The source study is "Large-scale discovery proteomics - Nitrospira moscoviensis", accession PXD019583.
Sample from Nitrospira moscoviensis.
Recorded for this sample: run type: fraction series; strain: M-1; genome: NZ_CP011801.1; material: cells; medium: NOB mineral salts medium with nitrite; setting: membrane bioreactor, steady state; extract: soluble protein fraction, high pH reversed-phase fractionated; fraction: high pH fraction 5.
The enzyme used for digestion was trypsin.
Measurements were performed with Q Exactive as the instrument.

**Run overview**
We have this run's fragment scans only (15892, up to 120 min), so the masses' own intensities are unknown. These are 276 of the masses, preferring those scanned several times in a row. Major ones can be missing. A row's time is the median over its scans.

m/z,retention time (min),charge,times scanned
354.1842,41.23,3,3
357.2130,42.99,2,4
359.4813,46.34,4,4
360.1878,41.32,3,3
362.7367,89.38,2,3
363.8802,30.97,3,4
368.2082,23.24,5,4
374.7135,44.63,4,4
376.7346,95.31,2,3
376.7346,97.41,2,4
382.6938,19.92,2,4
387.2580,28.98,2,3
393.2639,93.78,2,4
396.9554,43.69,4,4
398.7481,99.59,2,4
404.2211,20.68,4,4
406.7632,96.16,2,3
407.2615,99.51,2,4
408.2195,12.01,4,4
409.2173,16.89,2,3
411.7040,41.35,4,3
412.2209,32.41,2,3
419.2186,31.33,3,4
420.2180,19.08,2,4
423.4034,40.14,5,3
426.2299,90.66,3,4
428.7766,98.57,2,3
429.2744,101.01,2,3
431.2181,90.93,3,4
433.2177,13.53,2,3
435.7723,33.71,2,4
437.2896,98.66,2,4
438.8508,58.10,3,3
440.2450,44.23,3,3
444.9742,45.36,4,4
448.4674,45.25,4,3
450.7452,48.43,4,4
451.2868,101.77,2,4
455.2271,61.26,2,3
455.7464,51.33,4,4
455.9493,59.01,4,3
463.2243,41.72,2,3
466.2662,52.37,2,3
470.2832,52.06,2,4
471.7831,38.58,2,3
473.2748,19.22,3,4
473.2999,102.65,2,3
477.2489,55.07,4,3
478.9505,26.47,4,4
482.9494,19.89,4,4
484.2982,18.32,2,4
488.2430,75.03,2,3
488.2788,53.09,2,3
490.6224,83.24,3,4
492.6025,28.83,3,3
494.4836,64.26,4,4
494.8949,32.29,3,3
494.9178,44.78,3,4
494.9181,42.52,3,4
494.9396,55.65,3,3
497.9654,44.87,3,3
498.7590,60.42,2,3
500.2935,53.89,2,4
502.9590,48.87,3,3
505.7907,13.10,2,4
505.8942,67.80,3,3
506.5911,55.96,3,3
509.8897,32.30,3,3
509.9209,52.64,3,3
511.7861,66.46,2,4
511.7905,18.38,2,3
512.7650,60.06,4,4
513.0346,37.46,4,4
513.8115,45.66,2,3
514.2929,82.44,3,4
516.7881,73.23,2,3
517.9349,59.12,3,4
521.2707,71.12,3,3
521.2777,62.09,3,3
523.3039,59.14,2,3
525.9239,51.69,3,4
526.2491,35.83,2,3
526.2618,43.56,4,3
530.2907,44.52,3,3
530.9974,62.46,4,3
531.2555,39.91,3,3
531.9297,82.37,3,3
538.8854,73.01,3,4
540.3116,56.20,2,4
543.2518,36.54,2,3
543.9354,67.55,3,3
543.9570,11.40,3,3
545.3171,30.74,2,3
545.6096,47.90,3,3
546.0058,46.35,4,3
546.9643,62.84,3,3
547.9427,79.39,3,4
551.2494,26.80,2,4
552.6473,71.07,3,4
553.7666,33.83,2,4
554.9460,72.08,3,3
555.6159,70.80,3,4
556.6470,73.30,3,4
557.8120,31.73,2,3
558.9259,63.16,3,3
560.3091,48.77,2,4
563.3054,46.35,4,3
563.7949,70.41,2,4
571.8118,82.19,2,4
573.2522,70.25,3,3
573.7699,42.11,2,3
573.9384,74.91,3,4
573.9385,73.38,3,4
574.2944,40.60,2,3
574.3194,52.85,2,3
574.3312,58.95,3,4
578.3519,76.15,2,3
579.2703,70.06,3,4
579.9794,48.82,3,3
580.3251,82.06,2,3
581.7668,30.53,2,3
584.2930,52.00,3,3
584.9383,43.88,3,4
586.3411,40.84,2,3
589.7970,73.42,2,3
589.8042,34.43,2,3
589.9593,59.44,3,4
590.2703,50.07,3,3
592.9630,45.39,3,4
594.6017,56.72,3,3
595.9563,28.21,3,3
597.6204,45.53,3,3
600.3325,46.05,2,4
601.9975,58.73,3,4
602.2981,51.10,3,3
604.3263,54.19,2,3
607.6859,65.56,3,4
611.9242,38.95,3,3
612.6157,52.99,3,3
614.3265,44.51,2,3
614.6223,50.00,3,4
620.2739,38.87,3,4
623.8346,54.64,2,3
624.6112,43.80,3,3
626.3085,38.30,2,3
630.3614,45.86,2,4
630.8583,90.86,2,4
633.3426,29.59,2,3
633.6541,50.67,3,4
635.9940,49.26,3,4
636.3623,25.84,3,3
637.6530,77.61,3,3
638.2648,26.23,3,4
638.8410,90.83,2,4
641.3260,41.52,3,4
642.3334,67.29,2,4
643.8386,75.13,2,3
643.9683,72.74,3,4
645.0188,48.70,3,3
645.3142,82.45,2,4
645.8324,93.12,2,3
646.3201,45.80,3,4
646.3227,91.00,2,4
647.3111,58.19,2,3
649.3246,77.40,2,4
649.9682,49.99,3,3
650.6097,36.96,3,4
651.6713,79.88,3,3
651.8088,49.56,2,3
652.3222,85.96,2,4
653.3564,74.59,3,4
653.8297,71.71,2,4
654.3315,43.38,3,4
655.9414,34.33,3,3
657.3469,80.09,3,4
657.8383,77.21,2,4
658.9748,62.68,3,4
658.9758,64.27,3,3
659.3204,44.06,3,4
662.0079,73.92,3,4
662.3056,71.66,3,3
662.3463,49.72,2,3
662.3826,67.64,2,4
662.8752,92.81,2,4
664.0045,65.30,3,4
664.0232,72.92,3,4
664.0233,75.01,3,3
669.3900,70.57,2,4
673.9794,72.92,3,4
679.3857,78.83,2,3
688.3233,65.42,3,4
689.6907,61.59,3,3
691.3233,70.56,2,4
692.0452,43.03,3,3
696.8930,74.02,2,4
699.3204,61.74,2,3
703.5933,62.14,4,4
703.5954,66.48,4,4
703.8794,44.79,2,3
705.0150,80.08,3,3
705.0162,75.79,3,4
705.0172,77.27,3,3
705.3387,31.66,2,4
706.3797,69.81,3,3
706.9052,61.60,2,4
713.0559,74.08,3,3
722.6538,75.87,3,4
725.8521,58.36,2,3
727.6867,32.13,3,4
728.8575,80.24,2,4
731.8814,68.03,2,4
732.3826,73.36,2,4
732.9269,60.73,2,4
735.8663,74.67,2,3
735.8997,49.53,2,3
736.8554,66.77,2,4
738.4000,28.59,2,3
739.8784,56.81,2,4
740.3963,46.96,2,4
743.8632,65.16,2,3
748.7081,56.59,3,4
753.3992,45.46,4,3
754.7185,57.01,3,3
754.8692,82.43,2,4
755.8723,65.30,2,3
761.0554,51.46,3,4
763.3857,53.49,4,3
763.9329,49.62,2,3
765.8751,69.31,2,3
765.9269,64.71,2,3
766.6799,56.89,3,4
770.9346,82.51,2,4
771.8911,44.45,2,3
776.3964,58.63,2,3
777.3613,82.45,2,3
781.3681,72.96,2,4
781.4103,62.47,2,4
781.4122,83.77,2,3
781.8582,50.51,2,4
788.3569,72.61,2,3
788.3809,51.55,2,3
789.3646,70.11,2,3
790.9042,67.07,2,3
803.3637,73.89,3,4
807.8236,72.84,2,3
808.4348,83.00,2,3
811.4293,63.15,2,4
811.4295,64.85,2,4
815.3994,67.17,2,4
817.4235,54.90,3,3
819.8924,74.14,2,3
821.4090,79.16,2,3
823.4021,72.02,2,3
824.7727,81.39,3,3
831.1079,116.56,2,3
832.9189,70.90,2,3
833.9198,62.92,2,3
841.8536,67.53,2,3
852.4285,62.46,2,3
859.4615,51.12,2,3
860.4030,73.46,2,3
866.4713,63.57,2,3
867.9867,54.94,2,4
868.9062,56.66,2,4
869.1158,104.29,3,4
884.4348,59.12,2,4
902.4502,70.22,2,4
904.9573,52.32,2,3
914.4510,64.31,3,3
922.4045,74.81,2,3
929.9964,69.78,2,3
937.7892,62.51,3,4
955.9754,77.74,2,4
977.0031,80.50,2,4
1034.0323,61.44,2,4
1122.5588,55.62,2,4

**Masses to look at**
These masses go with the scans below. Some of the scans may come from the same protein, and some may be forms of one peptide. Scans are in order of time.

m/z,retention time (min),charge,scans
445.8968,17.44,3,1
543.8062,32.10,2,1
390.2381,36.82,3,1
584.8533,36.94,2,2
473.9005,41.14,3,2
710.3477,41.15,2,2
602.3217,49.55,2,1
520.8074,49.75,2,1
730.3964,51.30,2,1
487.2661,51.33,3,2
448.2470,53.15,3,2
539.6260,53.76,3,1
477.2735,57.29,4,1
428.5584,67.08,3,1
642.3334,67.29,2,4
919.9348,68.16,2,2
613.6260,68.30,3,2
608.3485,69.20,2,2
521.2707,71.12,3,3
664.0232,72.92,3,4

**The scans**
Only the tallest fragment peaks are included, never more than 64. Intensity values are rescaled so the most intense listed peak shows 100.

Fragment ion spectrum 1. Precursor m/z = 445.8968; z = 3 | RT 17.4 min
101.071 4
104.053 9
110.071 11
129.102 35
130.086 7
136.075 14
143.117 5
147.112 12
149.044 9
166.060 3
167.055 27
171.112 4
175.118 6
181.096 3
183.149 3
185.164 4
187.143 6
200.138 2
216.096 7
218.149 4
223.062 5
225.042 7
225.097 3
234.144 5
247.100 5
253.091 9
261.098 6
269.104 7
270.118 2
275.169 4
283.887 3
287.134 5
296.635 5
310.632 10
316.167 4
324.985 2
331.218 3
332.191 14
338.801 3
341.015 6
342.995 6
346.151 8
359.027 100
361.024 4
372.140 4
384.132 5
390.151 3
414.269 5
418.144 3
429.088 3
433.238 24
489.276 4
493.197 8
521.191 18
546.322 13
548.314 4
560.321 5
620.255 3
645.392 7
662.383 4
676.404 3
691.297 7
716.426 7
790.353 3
What each peak is: {"Imm-M": 104.053, "Imm-H": 110.071, "y1-H2O+": 129.102, "y1-NH3+": 130.086, "y1+": 147.112, "y2-H2O+": 200.138, "int TGG": 216.096, "y2+": 218.149, "b4++": 261.098, "b2+": 269.104, "y3+": 275.169, "int TGGA": 287.134, "b5++": 310.632, "y4+": 332.191, "b6++": 346.151, "b3+": 384.132, "int HDH": 390.151, "y5+": 433.238, "a4+": 493.197, "b4+": 521.191, "y6+": 546.322, "b5+": 620.255, "y7+": 645.392, "b6+": 691.297, "y8+": 716.426, "b7+": 790.353}
Rank 1: MHDHVAVITGGAK (confidence 99%)

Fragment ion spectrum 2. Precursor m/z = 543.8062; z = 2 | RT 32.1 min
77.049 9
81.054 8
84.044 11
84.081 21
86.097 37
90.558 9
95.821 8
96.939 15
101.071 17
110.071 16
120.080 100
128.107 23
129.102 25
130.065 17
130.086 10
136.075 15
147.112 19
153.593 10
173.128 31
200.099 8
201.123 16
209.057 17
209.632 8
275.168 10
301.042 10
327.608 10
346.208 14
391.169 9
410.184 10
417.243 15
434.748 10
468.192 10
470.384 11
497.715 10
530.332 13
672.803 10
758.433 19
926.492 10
What each peak is: {"Imm-Q-NH3": 84.044, "Imm-K-NH3": 84.081, "Imm-L/I": 86.097, "Imm-Q": 101.071, "y1-H2O+": 129.102, "y1-NH3+": 130.086, "y1+": 147.112, "a2+": 173.128, "b2+": 201.123, "y3+": 275.168, "y4+": 346.208, "y5+": 417.243, "y9-H2O++": 434.748, "y6+": 530.332, "y8+": 758.433}
Rank 1: VTQDLLAAGAK (confidence 90%)

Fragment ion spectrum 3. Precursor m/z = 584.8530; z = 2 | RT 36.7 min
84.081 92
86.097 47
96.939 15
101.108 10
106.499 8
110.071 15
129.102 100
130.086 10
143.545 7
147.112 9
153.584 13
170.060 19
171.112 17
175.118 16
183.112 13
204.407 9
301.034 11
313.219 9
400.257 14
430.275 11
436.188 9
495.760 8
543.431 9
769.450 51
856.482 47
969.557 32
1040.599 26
What each peak is: {"Imm-K-NH3": 84.081, "Imm-L/I": 86.097, "a1+": 101.108, "y1+": 175.118, "b2-NH3+": 183.112, "b3+": 313.219, "b4+": 400.257, "y4+": 430.275, "y7+": 769.450, "y8+": 856.482, "y9+": 969.557, "y10+": 1040.599}
Rank 1: KAISPLEAAIR (confidence 99%)

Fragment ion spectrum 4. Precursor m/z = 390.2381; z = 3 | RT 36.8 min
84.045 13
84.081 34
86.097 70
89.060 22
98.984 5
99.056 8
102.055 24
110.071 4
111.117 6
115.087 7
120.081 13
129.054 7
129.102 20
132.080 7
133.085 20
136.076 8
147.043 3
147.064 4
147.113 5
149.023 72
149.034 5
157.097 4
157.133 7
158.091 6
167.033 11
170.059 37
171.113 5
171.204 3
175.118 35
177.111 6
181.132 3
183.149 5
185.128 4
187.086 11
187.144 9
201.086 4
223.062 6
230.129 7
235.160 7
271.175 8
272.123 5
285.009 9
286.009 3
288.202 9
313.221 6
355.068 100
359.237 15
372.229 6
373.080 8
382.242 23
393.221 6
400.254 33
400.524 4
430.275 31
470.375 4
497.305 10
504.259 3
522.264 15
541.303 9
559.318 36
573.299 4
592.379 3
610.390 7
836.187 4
Same neutral mass as scan 3, in a different charge state and at about the same time. Shared peaks include scan 3's b3+, b4+, y1+ and y4+.
What each peak is: {"Imm-E-H2O": 84.045, "Imm-K-NH3": 84.081, "Imm-L/I": 86.097, "Imm-E": 102.055, "y1-NH3+": 158.091, "y1+": 175.118, "y2-NH3+": 271.175, "int EAA": 272.123, "y2+": 288.202, "b3+": 313.221, "y3+": 359.237, "b4-H2O+": 382.242, "b4+": 400.254, "y4+": 430.275, "b5+": 497.305, "y5-H2O+": 541.303, "y5+": 559.318, "b6-H2O+": 592.379, "b6+": 610.390}
Rank 1: KAISPLEAAIR (confidence 99%)

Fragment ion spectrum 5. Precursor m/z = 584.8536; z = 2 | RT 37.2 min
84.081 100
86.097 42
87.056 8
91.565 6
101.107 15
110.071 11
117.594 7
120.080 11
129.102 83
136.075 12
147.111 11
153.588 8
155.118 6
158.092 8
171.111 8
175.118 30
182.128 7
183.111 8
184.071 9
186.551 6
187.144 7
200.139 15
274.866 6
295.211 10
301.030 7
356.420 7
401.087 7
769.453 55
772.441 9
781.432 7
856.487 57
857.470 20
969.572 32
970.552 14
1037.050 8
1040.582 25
The same precursor as scan 3 and at about the same time. The peaks in common include that scan's y1+, y7+, y8+ and y9+.
What each peak is: {"Imm-K-NH3": 84.081, "Imm-L/I": 86.097, "a1+": 101.107, "y1-NH3+": 158.092, "y1+": 175.118, "b2-H2O+": 182.128, "b2-NH3+": 183.111, "b2+": 200.139, "b3-H2O+": 295.211, "y7+": 769.453, "y8+": 856.487, "y9+": 969.572}
Rank 1: KAISPLEAAIR (confidence 90%)

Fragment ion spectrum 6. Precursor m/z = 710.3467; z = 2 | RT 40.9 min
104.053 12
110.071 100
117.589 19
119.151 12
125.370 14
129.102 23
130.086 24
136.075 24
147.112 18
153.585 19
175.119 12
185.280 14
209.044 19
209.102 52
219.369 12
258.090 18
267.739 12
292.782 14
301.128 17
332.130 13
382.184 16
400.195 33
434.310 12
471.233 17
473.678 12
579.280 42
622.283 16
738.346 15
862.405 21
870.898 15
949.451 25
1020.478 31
What each peak is: {"Imm-M": 104.053, "Imm-H": 110.071, "y1-H2O+": 129.102, "y1-NH3+": 130.086, "Imm-Y": 136.075, "y1+": 147.112, "int HA": 209.102, "int YH": 301.128, "b3-H2O+": 382.184, "b3+": 400.195, "b4+": 471.233, "y11++": 579.280, "y6+": 622.283, "y9+": 949.451}
Rank 1: VYHALVDAMASDK (confidence 90%)

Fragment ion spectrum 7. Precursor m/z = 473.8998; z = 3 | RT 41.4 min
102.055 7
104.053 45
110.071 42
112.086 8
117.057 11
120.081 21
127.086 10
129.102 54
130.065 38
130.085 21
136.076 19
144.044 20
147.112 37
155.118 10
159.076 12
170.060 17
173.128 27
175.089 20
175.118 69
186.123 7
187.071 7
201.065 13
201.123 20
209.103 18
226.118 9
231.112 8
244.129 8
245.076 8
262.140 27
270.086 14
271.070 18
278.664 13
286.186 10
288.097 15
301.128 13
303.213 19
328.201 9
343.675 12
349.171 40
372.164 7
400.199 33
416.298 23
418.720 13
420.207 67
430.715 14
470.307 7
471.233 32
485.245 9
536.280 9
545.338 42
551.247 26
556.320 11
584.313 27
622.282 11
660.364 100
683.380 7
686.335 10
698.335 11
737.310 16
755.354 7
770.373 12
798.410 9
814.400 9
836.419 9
The same neutral mass as scan 6, at another charge and at about the same time. The peaks in common include that scan's b3+, b4+, y1+ and y6+.
What each peak is: {"Imm-M": 104.053, "Imm-H": 110.071, "y1-H2O+": 129.102, "y1-NH3+": 130.085, "Imm-Y": 136.076, "y1+": 147.112, "y3++": 175.089, "y2-H2O+": 244.129, "y2+": 262.140, "y3+": 349.171, "int YHA": 372.164, "b3+": 400.199, "y4+": 420.207, "b4+": 471.233, "int YHAL": 485.245, "y5+": 551.247, "a5+": 556.320, "b5+": 584.313, "y6+": 622.282, "b6+": 683.380, "y7+": 737.310, "b7+": 798.410}
Rank 1: VYHALVDAMASDK (confidence 99%)

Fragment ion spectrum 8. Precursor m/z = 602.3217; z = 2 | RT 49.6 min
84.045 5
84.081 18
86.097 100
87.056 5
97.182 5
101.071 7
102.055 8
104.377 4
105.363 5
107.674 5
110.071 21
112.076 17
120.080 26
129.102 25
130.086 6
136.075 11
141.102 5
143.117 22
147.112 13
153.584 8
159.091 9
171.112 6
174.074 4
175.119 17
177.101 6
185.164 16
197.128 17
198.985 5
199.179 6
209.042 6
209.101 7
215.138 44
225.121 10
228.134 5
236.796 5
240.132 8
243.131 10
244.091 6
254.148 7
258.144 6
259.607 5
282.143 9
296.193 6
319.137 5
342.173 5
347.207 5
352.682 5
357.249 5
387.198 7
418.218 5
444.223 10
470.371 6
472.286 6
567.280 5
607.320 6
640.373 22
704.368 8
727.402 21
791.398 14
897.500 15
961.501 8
What each peak is: {"Imm-L/I": 86.097, "a1+": 102.055, "y1+": 175.119, "a2+": 215.138, "b2-H2O+": 225.121, "int GIS-H2O": 240.132, "b2+": 243.131, "int GIS": 258.144, "b3-H2O+": 282.143, "y6++": 352.682, "y7-H2O++": 387.198, "y4-CH4SO+": 472.286, "y5+": 607.320, "y6-CH4SO+": 640.373, "y6+": 704.368, "y7-CH4SO+": 727.402, "y7+": 791.398, "y9-CH4SO+": 897.500, "y9+": 961.501}
Rank 1: EIGISPATLM[+15.9949]R (confidence 99%)

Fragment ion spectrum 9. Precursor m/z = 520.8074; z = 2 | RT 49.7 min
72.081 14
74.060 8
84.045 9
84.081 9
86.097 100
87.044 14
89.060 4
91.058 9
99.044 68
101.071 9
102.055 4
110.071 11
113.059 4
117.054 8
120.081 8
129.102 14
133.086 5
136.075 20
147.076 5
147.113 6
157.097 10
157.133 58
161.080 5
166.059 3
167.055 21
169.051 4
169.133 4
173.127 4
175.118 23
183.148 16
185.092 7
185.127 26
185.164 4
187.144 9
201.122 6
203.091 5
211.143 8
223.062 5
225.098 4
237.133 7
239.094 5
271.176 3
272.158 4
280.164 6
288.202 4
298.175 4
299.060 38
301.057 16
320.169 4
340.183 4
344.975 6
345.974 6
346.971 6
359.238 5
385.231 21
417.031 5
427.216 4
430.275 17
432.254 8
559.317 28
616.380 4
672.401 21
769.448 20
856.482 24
Compared with scan 3, this peptide measures about 128.09 Da lighter. The peaks in common include that scan's y1+, y4+, y7+ and y8+. Shifted by that mass: scan 3's b3+ to 185.127 (b2+ here), b4+ to 272.158 (b3+ here).
What each peak is: {"Imm-E-H2O": 84.045, "Imm-L/I": 86.097, "Imm-E": 102.055, "int SP-CO": 157.097, "a2+": 157.133, "int IS-CO": 173.127, "y1+": 175.118, "int PL-CO": 183.148, "int SP": 185.092, "b2+": 185.127, "int IS": 201.122, "int PL": 211.143, "y2-NH3+": 271.176, "b3+": 272.158, "y5++": 280.164, "y2+": 288.202, "int ISP": 298.175, "int PLE": 340.183, "y3+": 359.238, "y7++": 385.231, "int SPLE": 427.216, "y4+": 430.275, "y5+": 559.317, "y6+": 672.401, "y7+": 769.448, "y8+": 856.482}
Rank 1: AISPLEAAIR (confidence 99%)

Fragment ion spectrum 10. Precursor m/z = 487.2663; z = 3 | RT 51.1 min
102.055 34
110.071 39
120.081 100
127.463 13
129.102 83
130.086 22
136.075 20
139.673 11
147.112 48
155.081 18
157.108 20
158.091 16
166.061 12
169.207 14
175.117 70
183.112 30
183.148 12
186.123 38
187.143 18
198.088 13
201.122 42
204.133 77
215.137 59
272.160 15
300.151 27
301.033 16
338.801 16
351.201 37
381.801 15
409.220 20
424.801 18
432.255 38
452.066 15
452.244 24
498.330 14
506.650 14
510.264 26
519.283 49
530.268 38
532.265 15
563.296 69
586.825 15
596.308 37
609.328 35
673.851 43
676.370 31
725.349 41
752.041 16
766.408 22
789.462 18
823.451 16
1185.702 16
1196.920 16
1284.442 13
What each peak is: {"Imm-E": 102.055, "Imm-F": 120.081, "y1-H2O+": 129.102, "y1-NH3+": 130.086, "y1+": 147.112, "y2-H2O+": 186.123, "y2+": 204.133, "a2+": 215.137, "a3+": 272.160, "b3+": 300.151, "y3+": 351.201, "y4+": 452.244, "y12++": 609.328, "y13++": 673.851}
Rank 1: IEGGRIPDVATFGK (confidence 99%)

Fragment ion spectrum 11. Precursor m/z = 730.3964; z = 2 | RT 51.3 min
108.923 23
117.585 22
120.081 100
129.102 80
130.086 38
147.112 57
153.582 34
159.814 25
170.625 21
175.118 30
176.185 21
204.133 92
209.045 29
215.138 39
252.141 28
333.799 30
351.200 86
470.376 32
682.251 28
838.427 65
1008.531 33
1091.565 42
The same neutral mass as scan 10, in a different charge state and at about the same time. The peaks in common include that scan's y1+, y2+ and y3+.
What each peak is: {"Imm-F": 120.081, "y1-H2O+": 129.102, "y1-NH3+": 130.086, "y1+": 147.112, "y2+": 204.133, "a2+": 215.138, "y3+": 351.200, "b8+": 838.427, "b10+": 1008.531, "b11-H2O+": 1091.565}
Rank 1: IEGGRIPDVATFGK (confidence 85%) / something unlisted (confidence 15%)

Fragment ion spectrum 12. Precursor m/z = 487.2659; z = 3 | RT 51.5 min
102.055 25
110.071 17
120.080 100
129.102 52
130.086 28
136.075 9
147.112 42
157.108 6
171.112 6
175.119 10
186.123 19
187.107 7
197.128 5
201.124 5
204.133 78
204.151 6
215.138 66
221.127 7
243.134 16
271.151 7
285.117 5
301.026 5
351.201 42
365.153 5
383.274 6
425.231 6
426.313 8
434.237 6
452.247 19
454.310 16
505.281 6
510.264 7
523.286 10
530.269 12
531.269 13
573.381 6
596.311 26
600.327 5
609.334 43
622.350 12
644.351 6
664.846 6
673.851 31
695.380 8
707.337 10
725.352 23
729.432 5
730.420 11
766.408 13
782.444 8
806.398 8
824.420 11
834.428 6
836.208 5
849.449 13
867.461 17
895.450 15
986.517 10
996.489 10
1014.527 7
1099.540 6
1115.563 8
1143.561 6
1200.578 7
Same precursor as scan 10 and at about the same time. Recurring here: that scan's y1+, y2+, y3+, y4+, y12++ and y13++.
What each peak is: {"Imm-E": 102.055, "Imm-F": 120.080, "y1-H2O+": 129.102, "y1-NH3+": 130.086, "y1+": 147.112, "int VA": 171.112, "y2-H2O+": 186.123, "y2-NH3+": 187.107, "y2+": 204.133, "a2+": 215.138, "b2+": 243.134, "int GGR": 271.151, "y3+": 351.201, "y4-H2O+": 434.237, "y4+": 452.247, "y5-H2O+": 505.281, "y5+": 523.286, "y12-H2O++": 600.327, "y12++": 609.334, "y6+": 622.350, "y13-H2O++": 664.846, "y13++": 673.851, "y8+": 834.428}
Rank 1: IEGGRIPDVATFGK (confidence 99%)

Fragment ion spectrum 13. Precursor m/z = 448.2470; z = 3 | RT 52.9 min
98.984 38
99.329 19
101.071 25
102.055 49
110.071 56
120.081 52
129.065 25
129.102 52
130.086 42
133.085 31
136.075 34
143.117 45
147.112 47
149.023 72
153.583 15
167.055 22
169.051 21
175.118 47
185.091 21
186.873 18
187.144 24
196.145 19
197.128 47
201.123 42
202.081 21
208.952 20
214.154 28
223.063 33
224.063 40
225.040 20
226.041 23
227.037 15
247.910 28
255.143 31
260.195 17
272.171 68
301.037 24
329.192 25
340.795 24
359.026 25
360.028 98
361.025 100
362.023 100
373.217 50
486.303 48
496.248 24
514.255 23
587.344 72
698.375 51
What each peak is: {"a1+": 101.071, "Imm-E": 102.055, "y1+": 175.118, "a2+": 214.154, "y2-NH3+": 255.143, "y2+": 272.171, "y3+": 373.217, "y4+": 486.303, "b5-H2O+": 496.248, "b5+": 514.255, "y5+": 587.344, "y6-H2O+": 698.375}
Rank 1: QINSALETLTPR (confidence 99%)

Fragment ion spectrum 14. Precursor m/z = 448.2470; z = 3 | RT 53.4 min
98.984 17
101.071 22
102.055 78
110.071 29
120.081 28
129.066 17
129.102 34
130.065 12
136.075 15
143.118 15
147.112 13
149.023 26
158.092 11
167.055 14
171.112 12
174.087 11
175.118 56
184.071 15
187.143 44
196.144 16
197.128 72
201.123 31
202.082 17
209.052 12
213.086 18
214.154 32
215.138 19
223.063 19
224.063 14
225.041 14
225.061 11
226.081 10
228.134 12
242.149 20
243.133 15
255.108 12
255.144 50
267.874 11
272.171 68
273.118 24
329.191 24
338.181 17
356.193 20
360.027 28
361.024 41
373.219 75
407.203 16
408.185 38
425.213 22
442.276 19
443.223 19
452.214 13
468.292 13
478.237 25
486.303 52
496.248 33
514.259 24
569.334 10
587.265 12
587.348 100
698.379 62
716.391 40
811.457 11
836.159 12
Same precursor as scan 13 and at about the same time. Recurring here: that scan's b5+, y1+, y2+, y3+, y4+ and y5+.
What each peak is: {"a1+": 101.071, "Imm-E": 102.055, "y1-NH3+": 158.092, "int NS-CO": 174.087, "y1+": 175.118, "int NS-H2O": 184.071, "int TL-CO": 187.143, "int TL-H2O": 197.128, "int NS": 202.082, "a2+": 214.154, "int TL": 215.138, "int IN": 228.134, "b2+": 242.149, "int LE": 243.133, "int NSA-H2O": 255.108, "y2-NH3+": 255.144, "y2+": 272.171, "int NSA": 273.118, "b3-H2O+": 338.181, "b3+": 356.193, "y3+": 373.219, "b4-H2O+": 425.213, "b4+": 443.223, "y4-H2O+": 468.292, "y4+": 486.303, "b5-H2O+": 496.248, "b5+": 514.259, "y5-H2O+": 569.334, "y5+": 587.348, "y6-H2O+": 698.379, "y6+": 716.391, "y7-H2O+": 811.457}
Rank 1: QINSALETLTPR (confidence 99%)

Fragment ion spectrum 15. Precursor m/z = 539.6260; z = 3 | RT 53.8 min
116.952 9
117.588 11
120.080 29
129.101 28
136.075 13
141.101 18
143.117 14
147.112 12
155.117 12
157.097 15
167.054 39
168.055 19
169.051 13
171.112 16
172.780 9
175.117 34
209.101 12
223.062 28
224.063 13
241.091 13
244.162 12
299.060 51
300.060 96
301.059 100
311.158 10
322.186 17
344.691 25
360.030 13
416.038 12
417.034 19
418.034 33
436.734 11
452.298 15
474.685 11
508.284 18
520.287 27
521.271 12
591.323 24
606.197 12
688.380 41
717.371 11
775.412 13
What each peak is: {"y1+": 175.117, "y6++": 344.691, "y4+": 520.287, "y5+": 591.323, "y6+": 688.380, "y7+": 775.412}
Rank 1: ETAKEIGISPATLMR (confidence 90%)

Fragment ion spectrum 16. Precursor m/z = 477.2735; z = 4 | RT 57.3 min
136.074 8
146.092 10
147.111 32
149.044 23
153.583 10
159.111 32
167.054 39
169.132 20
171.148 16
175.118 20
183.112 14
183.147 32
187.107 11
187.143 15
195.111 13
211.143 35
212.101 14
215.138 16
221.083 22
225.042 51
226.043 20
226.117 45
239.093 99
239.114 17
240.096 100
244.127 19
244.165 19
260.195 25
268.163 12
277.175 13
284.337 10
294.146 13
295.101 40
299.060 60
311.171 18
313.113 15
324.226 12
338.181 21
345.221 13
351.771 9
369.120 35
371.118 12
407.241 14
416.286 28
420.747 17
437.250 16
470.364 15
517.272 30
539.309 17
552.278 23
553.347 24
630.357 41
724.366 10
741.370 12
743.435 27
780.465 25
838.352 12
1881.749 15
What each peak is: {"y1+": 147.111, "b2-H2O+": 239.114, "b2-NH3+": 240.096, "y2+": 260.195, "y5++": 277.175, "b3-H2O+": 338.181, "int LHGV": 407.241, "y4+": 416.286, "b4-H2O+": 437.250, "y10-H2O++": 539.309, "b5-H2O+": 552.278, "y5+": 553.347, "y7+": 780.465}
Rank 1: QQVVDKIESVNLHGVLK (confidence 90%)

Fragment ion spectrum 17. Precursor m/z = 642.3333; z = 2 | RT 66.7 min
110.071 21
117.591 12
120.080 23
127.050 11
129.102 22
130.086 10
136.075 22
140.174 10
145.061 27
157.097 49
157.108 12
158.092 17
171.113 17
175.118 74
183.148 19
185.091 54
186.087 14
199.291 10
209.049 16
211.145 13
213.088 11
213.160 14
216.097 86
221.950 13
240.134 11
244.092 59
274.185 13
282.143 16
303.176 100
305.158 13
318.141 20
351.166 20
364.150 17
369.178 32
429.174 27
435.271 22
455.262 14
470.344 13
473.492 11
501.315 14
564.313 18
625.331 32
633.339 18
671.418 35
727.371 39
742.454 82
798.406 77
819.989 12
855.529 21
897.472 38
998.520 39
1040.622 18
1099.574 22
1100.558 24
What each peak is: {"Imm-F": 120.080, "Imm-Y": 136.075, "a2+": 157.097, "y1-H2O+": 157.108, "y1-NH3+": 158.092, "y1+": 175.118, "b2+": 185.091, "y2-NH3+": 305.158, "int AYE": 364.150, "b4-H2O+": 369.178, "y3+": 435.271, "y4+": 564.313, "precursor-H2O++": 633.339, "y5+": 727.371, "y6+": 798.406, "y7+": 897.472, "y8+": 998.520, "y9+": 1099.574}
Rank 1: SPTTVAYEIFR (confidence 99%)

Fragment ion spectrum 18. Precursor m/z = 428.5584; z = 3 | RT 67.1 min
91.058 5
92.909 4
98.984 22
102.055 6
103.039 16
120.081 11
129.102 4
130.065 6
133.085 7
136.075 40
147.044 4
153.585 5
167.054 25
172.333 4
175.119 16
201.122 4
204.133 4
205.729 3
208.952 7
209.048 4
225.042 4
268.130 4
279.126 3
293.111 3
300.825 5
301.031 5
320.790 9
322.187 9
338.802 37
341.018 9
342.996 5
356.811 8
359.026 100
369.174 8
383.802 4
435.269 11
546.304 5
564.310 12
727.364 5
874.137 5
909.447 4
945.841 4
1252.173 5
The same neutral mass as scan 17, at another charge and at about the same time. Shared peaks include scan 17's y1+, y3+, y4+ and y5+.
What each peak is: {"Imm-E": 102.055, "Imm-F": 120.081, "Imm-Y": 136.075, "y1+": 175.119, "b3-H2O+": 268.130, "y2+": 322.187, "b4-H2O+": 369.174, "y3+": 435.269, "y4-H2O+": 546.304, "y4+": 564.310, "y5+": 727.364}
Rank 1: SPTTVAYEIFR (confidence 99%)

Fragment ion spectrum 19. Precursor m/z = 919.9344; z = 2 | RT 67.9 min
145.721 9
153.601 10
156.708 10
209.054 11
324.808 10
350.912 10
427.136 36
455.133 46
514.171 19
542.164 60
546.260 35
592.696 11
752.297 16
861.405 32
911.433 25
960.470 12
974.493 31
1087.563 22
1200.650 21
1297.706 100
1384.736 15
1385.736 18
What each peak is: {"a4+": 427.136, "b4+": 455.133, "a5+": 514.171, "b5+": 542.164, "y5+": 546.260, "b7+": 752.297, "y8+": 861.405, "precursor-NH3++": 911.433, "b9-H2O+": 960.470, "y9+": 974.493, "y10+": 1087.563, "y11+": 1200.650, "y12+": 1297.706, "y13+": 1384.736, "y13+ 13C": 1385.736}
Rank 1: C[+39.9949]SSHSPLLISIDQEGGR (confidence 35%) / something unlisted (confidence 65%)

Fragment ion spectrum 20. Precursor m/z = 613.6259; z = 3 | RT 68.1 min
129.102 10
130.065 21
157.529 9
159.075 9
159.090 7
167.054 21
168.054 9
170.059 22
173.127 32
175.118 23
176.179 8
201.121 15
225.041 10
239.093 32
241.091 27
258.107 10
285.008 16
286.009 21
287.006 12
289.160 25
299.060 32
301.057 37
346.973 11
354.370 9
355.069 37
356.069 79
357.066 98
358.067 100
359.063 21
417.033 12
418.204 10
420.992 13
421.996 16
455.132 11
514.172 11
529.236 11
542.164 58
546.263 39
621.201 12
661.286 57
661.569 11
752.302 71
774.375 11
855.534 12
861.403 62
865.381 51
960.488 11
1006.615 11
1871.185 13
What each peak is: {"y1+": 175.118, "y3+": 289.160, "y4+": 418.204, "b4+": 455.132, "a5+": 514.172, "y5-NH3+": 529.236, "b5+": 542.164, "y5+": 546.263, "b6-H2O+": 621.201, "y6+": 661.286, "b7+": 752.302, "y7+": 774.375, "y8+": 861.403, "b8+": 865.381}
Rank 1: C[+39.9949]SSHSPLLISIDQEGGR (confidence 70%) / something unlisted (confidence 30%)

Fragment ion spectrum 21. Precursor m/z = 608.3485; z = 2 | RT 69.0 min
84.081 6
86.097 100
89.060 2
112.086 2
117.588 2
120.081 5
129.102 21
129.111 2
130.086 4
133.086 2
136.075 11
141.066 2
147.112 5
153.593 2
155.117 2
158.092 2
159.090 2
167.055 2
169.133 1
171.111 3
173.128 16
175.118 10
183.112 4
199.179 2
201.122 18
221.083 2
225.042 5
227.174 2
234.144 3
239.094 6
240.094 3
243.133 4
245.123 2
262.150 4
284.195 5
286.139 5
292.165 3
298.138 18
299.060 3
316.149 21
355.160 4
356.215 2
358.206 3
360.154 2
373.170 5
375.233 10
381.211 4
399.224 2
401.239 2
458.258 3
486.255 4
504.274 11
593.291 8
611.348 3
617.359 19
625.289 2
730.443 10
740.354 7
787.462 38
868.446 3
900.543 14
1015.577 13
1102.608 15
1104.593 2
What each peak is: {"Imm-L/I": 86.097, "Imm-R-NH3": 112.086, "y1-NH3+": 158.092, "int LG": 171.111, "a2+": 173.128, "y1+": 175.118, "b2-H2O+": 183.112, "int LI-CO": 199.179, "b2+": 201.122, "int LI": 227.174, "int IE": 243.133, "y2-NH3+": 245.123, "y2+": 262.150, "int LGL": 284.195, "int DLG": 286.139, "b3-H2O+": 298.138, "b3+": 316.149, "int LIE": 356.215, "y3-NH3+": 358.206, "int SDLG": 373.170, "y3+": 375.233, "int DLGL": 399.224, "a5+": 458.258, "b5+": 486.255, "y4+": 504.274, "y5+": 617.359, "y6+": 730.443, "y7+": 787.462, "y8+": 900.543, "y9+": 1015.577, "y10+": 1102.608}
Rank 1: ISDLGLIEISR (confidence 99%)

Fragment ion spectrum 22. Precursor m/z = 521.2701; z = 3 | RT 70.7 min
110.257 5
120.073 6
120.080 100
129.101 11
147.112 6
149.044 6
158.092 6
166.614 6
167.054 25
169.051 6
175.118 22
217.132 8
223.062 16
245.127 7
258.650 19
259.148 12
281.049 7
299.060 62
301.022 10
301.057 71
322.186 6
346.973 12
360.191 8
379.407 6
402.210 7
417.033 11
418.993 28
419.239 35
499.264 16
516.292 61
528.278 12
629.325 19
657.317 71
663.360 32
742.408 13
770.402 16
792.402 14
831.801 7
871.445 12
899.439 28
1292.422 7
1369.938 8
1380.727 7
What each peak is: {"Imm-F": 120.080, "y1-NH3+": 158.092, "y1+": 175.118, "int FP-CO": 217.132, "int FP": 245.127, "y4++": 258.650, "y2+": 322.186, "y3-NH3+": 402.210, "y3+": 419.239, "y4-NH3+": 499.264, "y4+": 516.292, "b4+": 528.278, "a5+": 629.325, "b5+": 657.317, "y5+": 663.360, "a6+": 742.408, "b6+": 770.402, "y6+": 792.402, "a7+": 871.445, "b7+": 899.439}
Rank 1: ERLEEIEFPPFR (confidence 99%)

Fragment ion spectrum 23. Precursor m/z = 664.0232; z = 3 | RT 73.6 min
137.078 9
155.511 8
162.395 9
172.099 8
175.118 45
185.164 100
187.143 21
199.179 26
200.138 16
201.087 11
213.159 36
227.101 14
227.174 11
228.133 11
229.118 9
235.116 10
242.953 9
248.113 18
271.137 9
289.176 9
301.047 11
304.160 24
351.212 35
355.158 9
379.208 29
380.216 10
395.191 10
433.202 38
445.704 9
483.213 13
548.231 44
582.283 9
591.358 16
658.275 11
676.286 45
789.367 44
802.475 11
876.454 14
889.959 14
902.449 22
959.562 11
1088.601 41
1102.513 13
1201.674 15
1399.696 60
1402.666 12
What each peak is: {"y1+": 175.118, "a2+": 185.164, "int LL-CO": 199.179, "int AE": 201.087, "b2+": 213.159, "int LL": 227.174, "int HP": 235.116, "y2+": 304.160, "int IGAH": 379.208, "y6++": 395.191, "y3+": 433.202, "y4+": 548.231, "b6+": 591.358, "y5-H2O+": 658.275, "y5+": 676.286, "y6+": 789.367, "y7+": 902.449, "b10+": 959.562, "b11+": 1088.601, "b12+": 1201.674, "y12+": 1399.696}
Rank 1: IVIGAHPTVAELLQDEER (confidence 99%)

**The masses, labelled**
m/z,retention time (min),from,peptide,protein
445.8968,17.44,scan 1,MHDHVAVITGGAK,fabG
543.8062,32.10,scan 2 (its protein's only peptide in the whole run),VTQDLLAAGAK,DUF5667 domain-containing protein (A0A0K2G948) (rests on one peptide)
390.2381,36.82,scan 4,KAISPLEAAIR,rpoD
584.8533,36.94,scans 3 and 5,KAISPLEAAIR,rpoD
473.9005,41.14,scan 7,VYHALVDAMASDK,rng
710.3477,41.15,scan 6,VYHALVDAMASDK,rng
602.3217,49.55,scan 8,EIGISPATLM[+15.9949]R,Helix-turn-helix domain protein (A0A0K2GFG3)
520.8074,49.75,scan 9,AISPLEAAIR,rpoD
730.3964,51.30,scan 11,IEGGRIPDVATFGK,Helix-turn-helix domain protein (A0A0K2GFG3)
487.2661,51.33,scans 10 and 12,IEGGRIPDVATFGK,Helix-turn-helix domain protein (A0A0K2GFG3)
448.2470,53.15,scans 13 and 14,QINSALETLTPR,rpoD
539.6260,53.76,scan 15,ETAKEIGISPATLMR,Helix-turn-helix domain protein (A0A0K2GFG3)
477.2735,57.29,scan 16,QQVVDKIESVNLHGVLK,rpoD
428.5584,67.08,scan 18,SPTTVAYEIFR,rng
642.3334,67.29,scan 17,SPTTVAYEIFR,rng
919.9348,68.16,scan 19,C[+39.9949]SSHSPLLISIDQEGGR (only a guess),"nagZ, if the peptide is right"
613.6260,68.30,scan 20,C[+39.9949]SSHSPLLISIDQEGGR (uncertain),"nagZ, if the peptide is right"
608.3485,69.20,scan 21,ISDLGLIEISR,rng
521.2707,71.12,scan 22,ERLEEIEFPPFR,nagZ
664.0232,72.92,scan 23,IVIGAHPTVAELLQDEER,rng

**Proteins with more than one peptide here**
- Scans 3, 4, 5, 9, 13, 14 and 16: 4 peptides of RNA polymerase sigma factor SigA (rpoD, A0A0K2G9K6). These scans cover residues 241-257, 518-528 and 534-545 of its 605 residues.
- Scans 6, 7, 17, 18, 21 and 23: 4 peptides of Ribonuclease G (rng, A0A0K2G8M1). These scans cover residues 373-385, 393-403, 429-439 and 453-470 of its 502 residues.
- Scans 8, 10, 11, 12 and 15: 3 peptides of Helix-turn-helix domain protein (NITMOv2_2937, A0A0K2GFG3). These scans cover residues 24-52 of its 121 residues.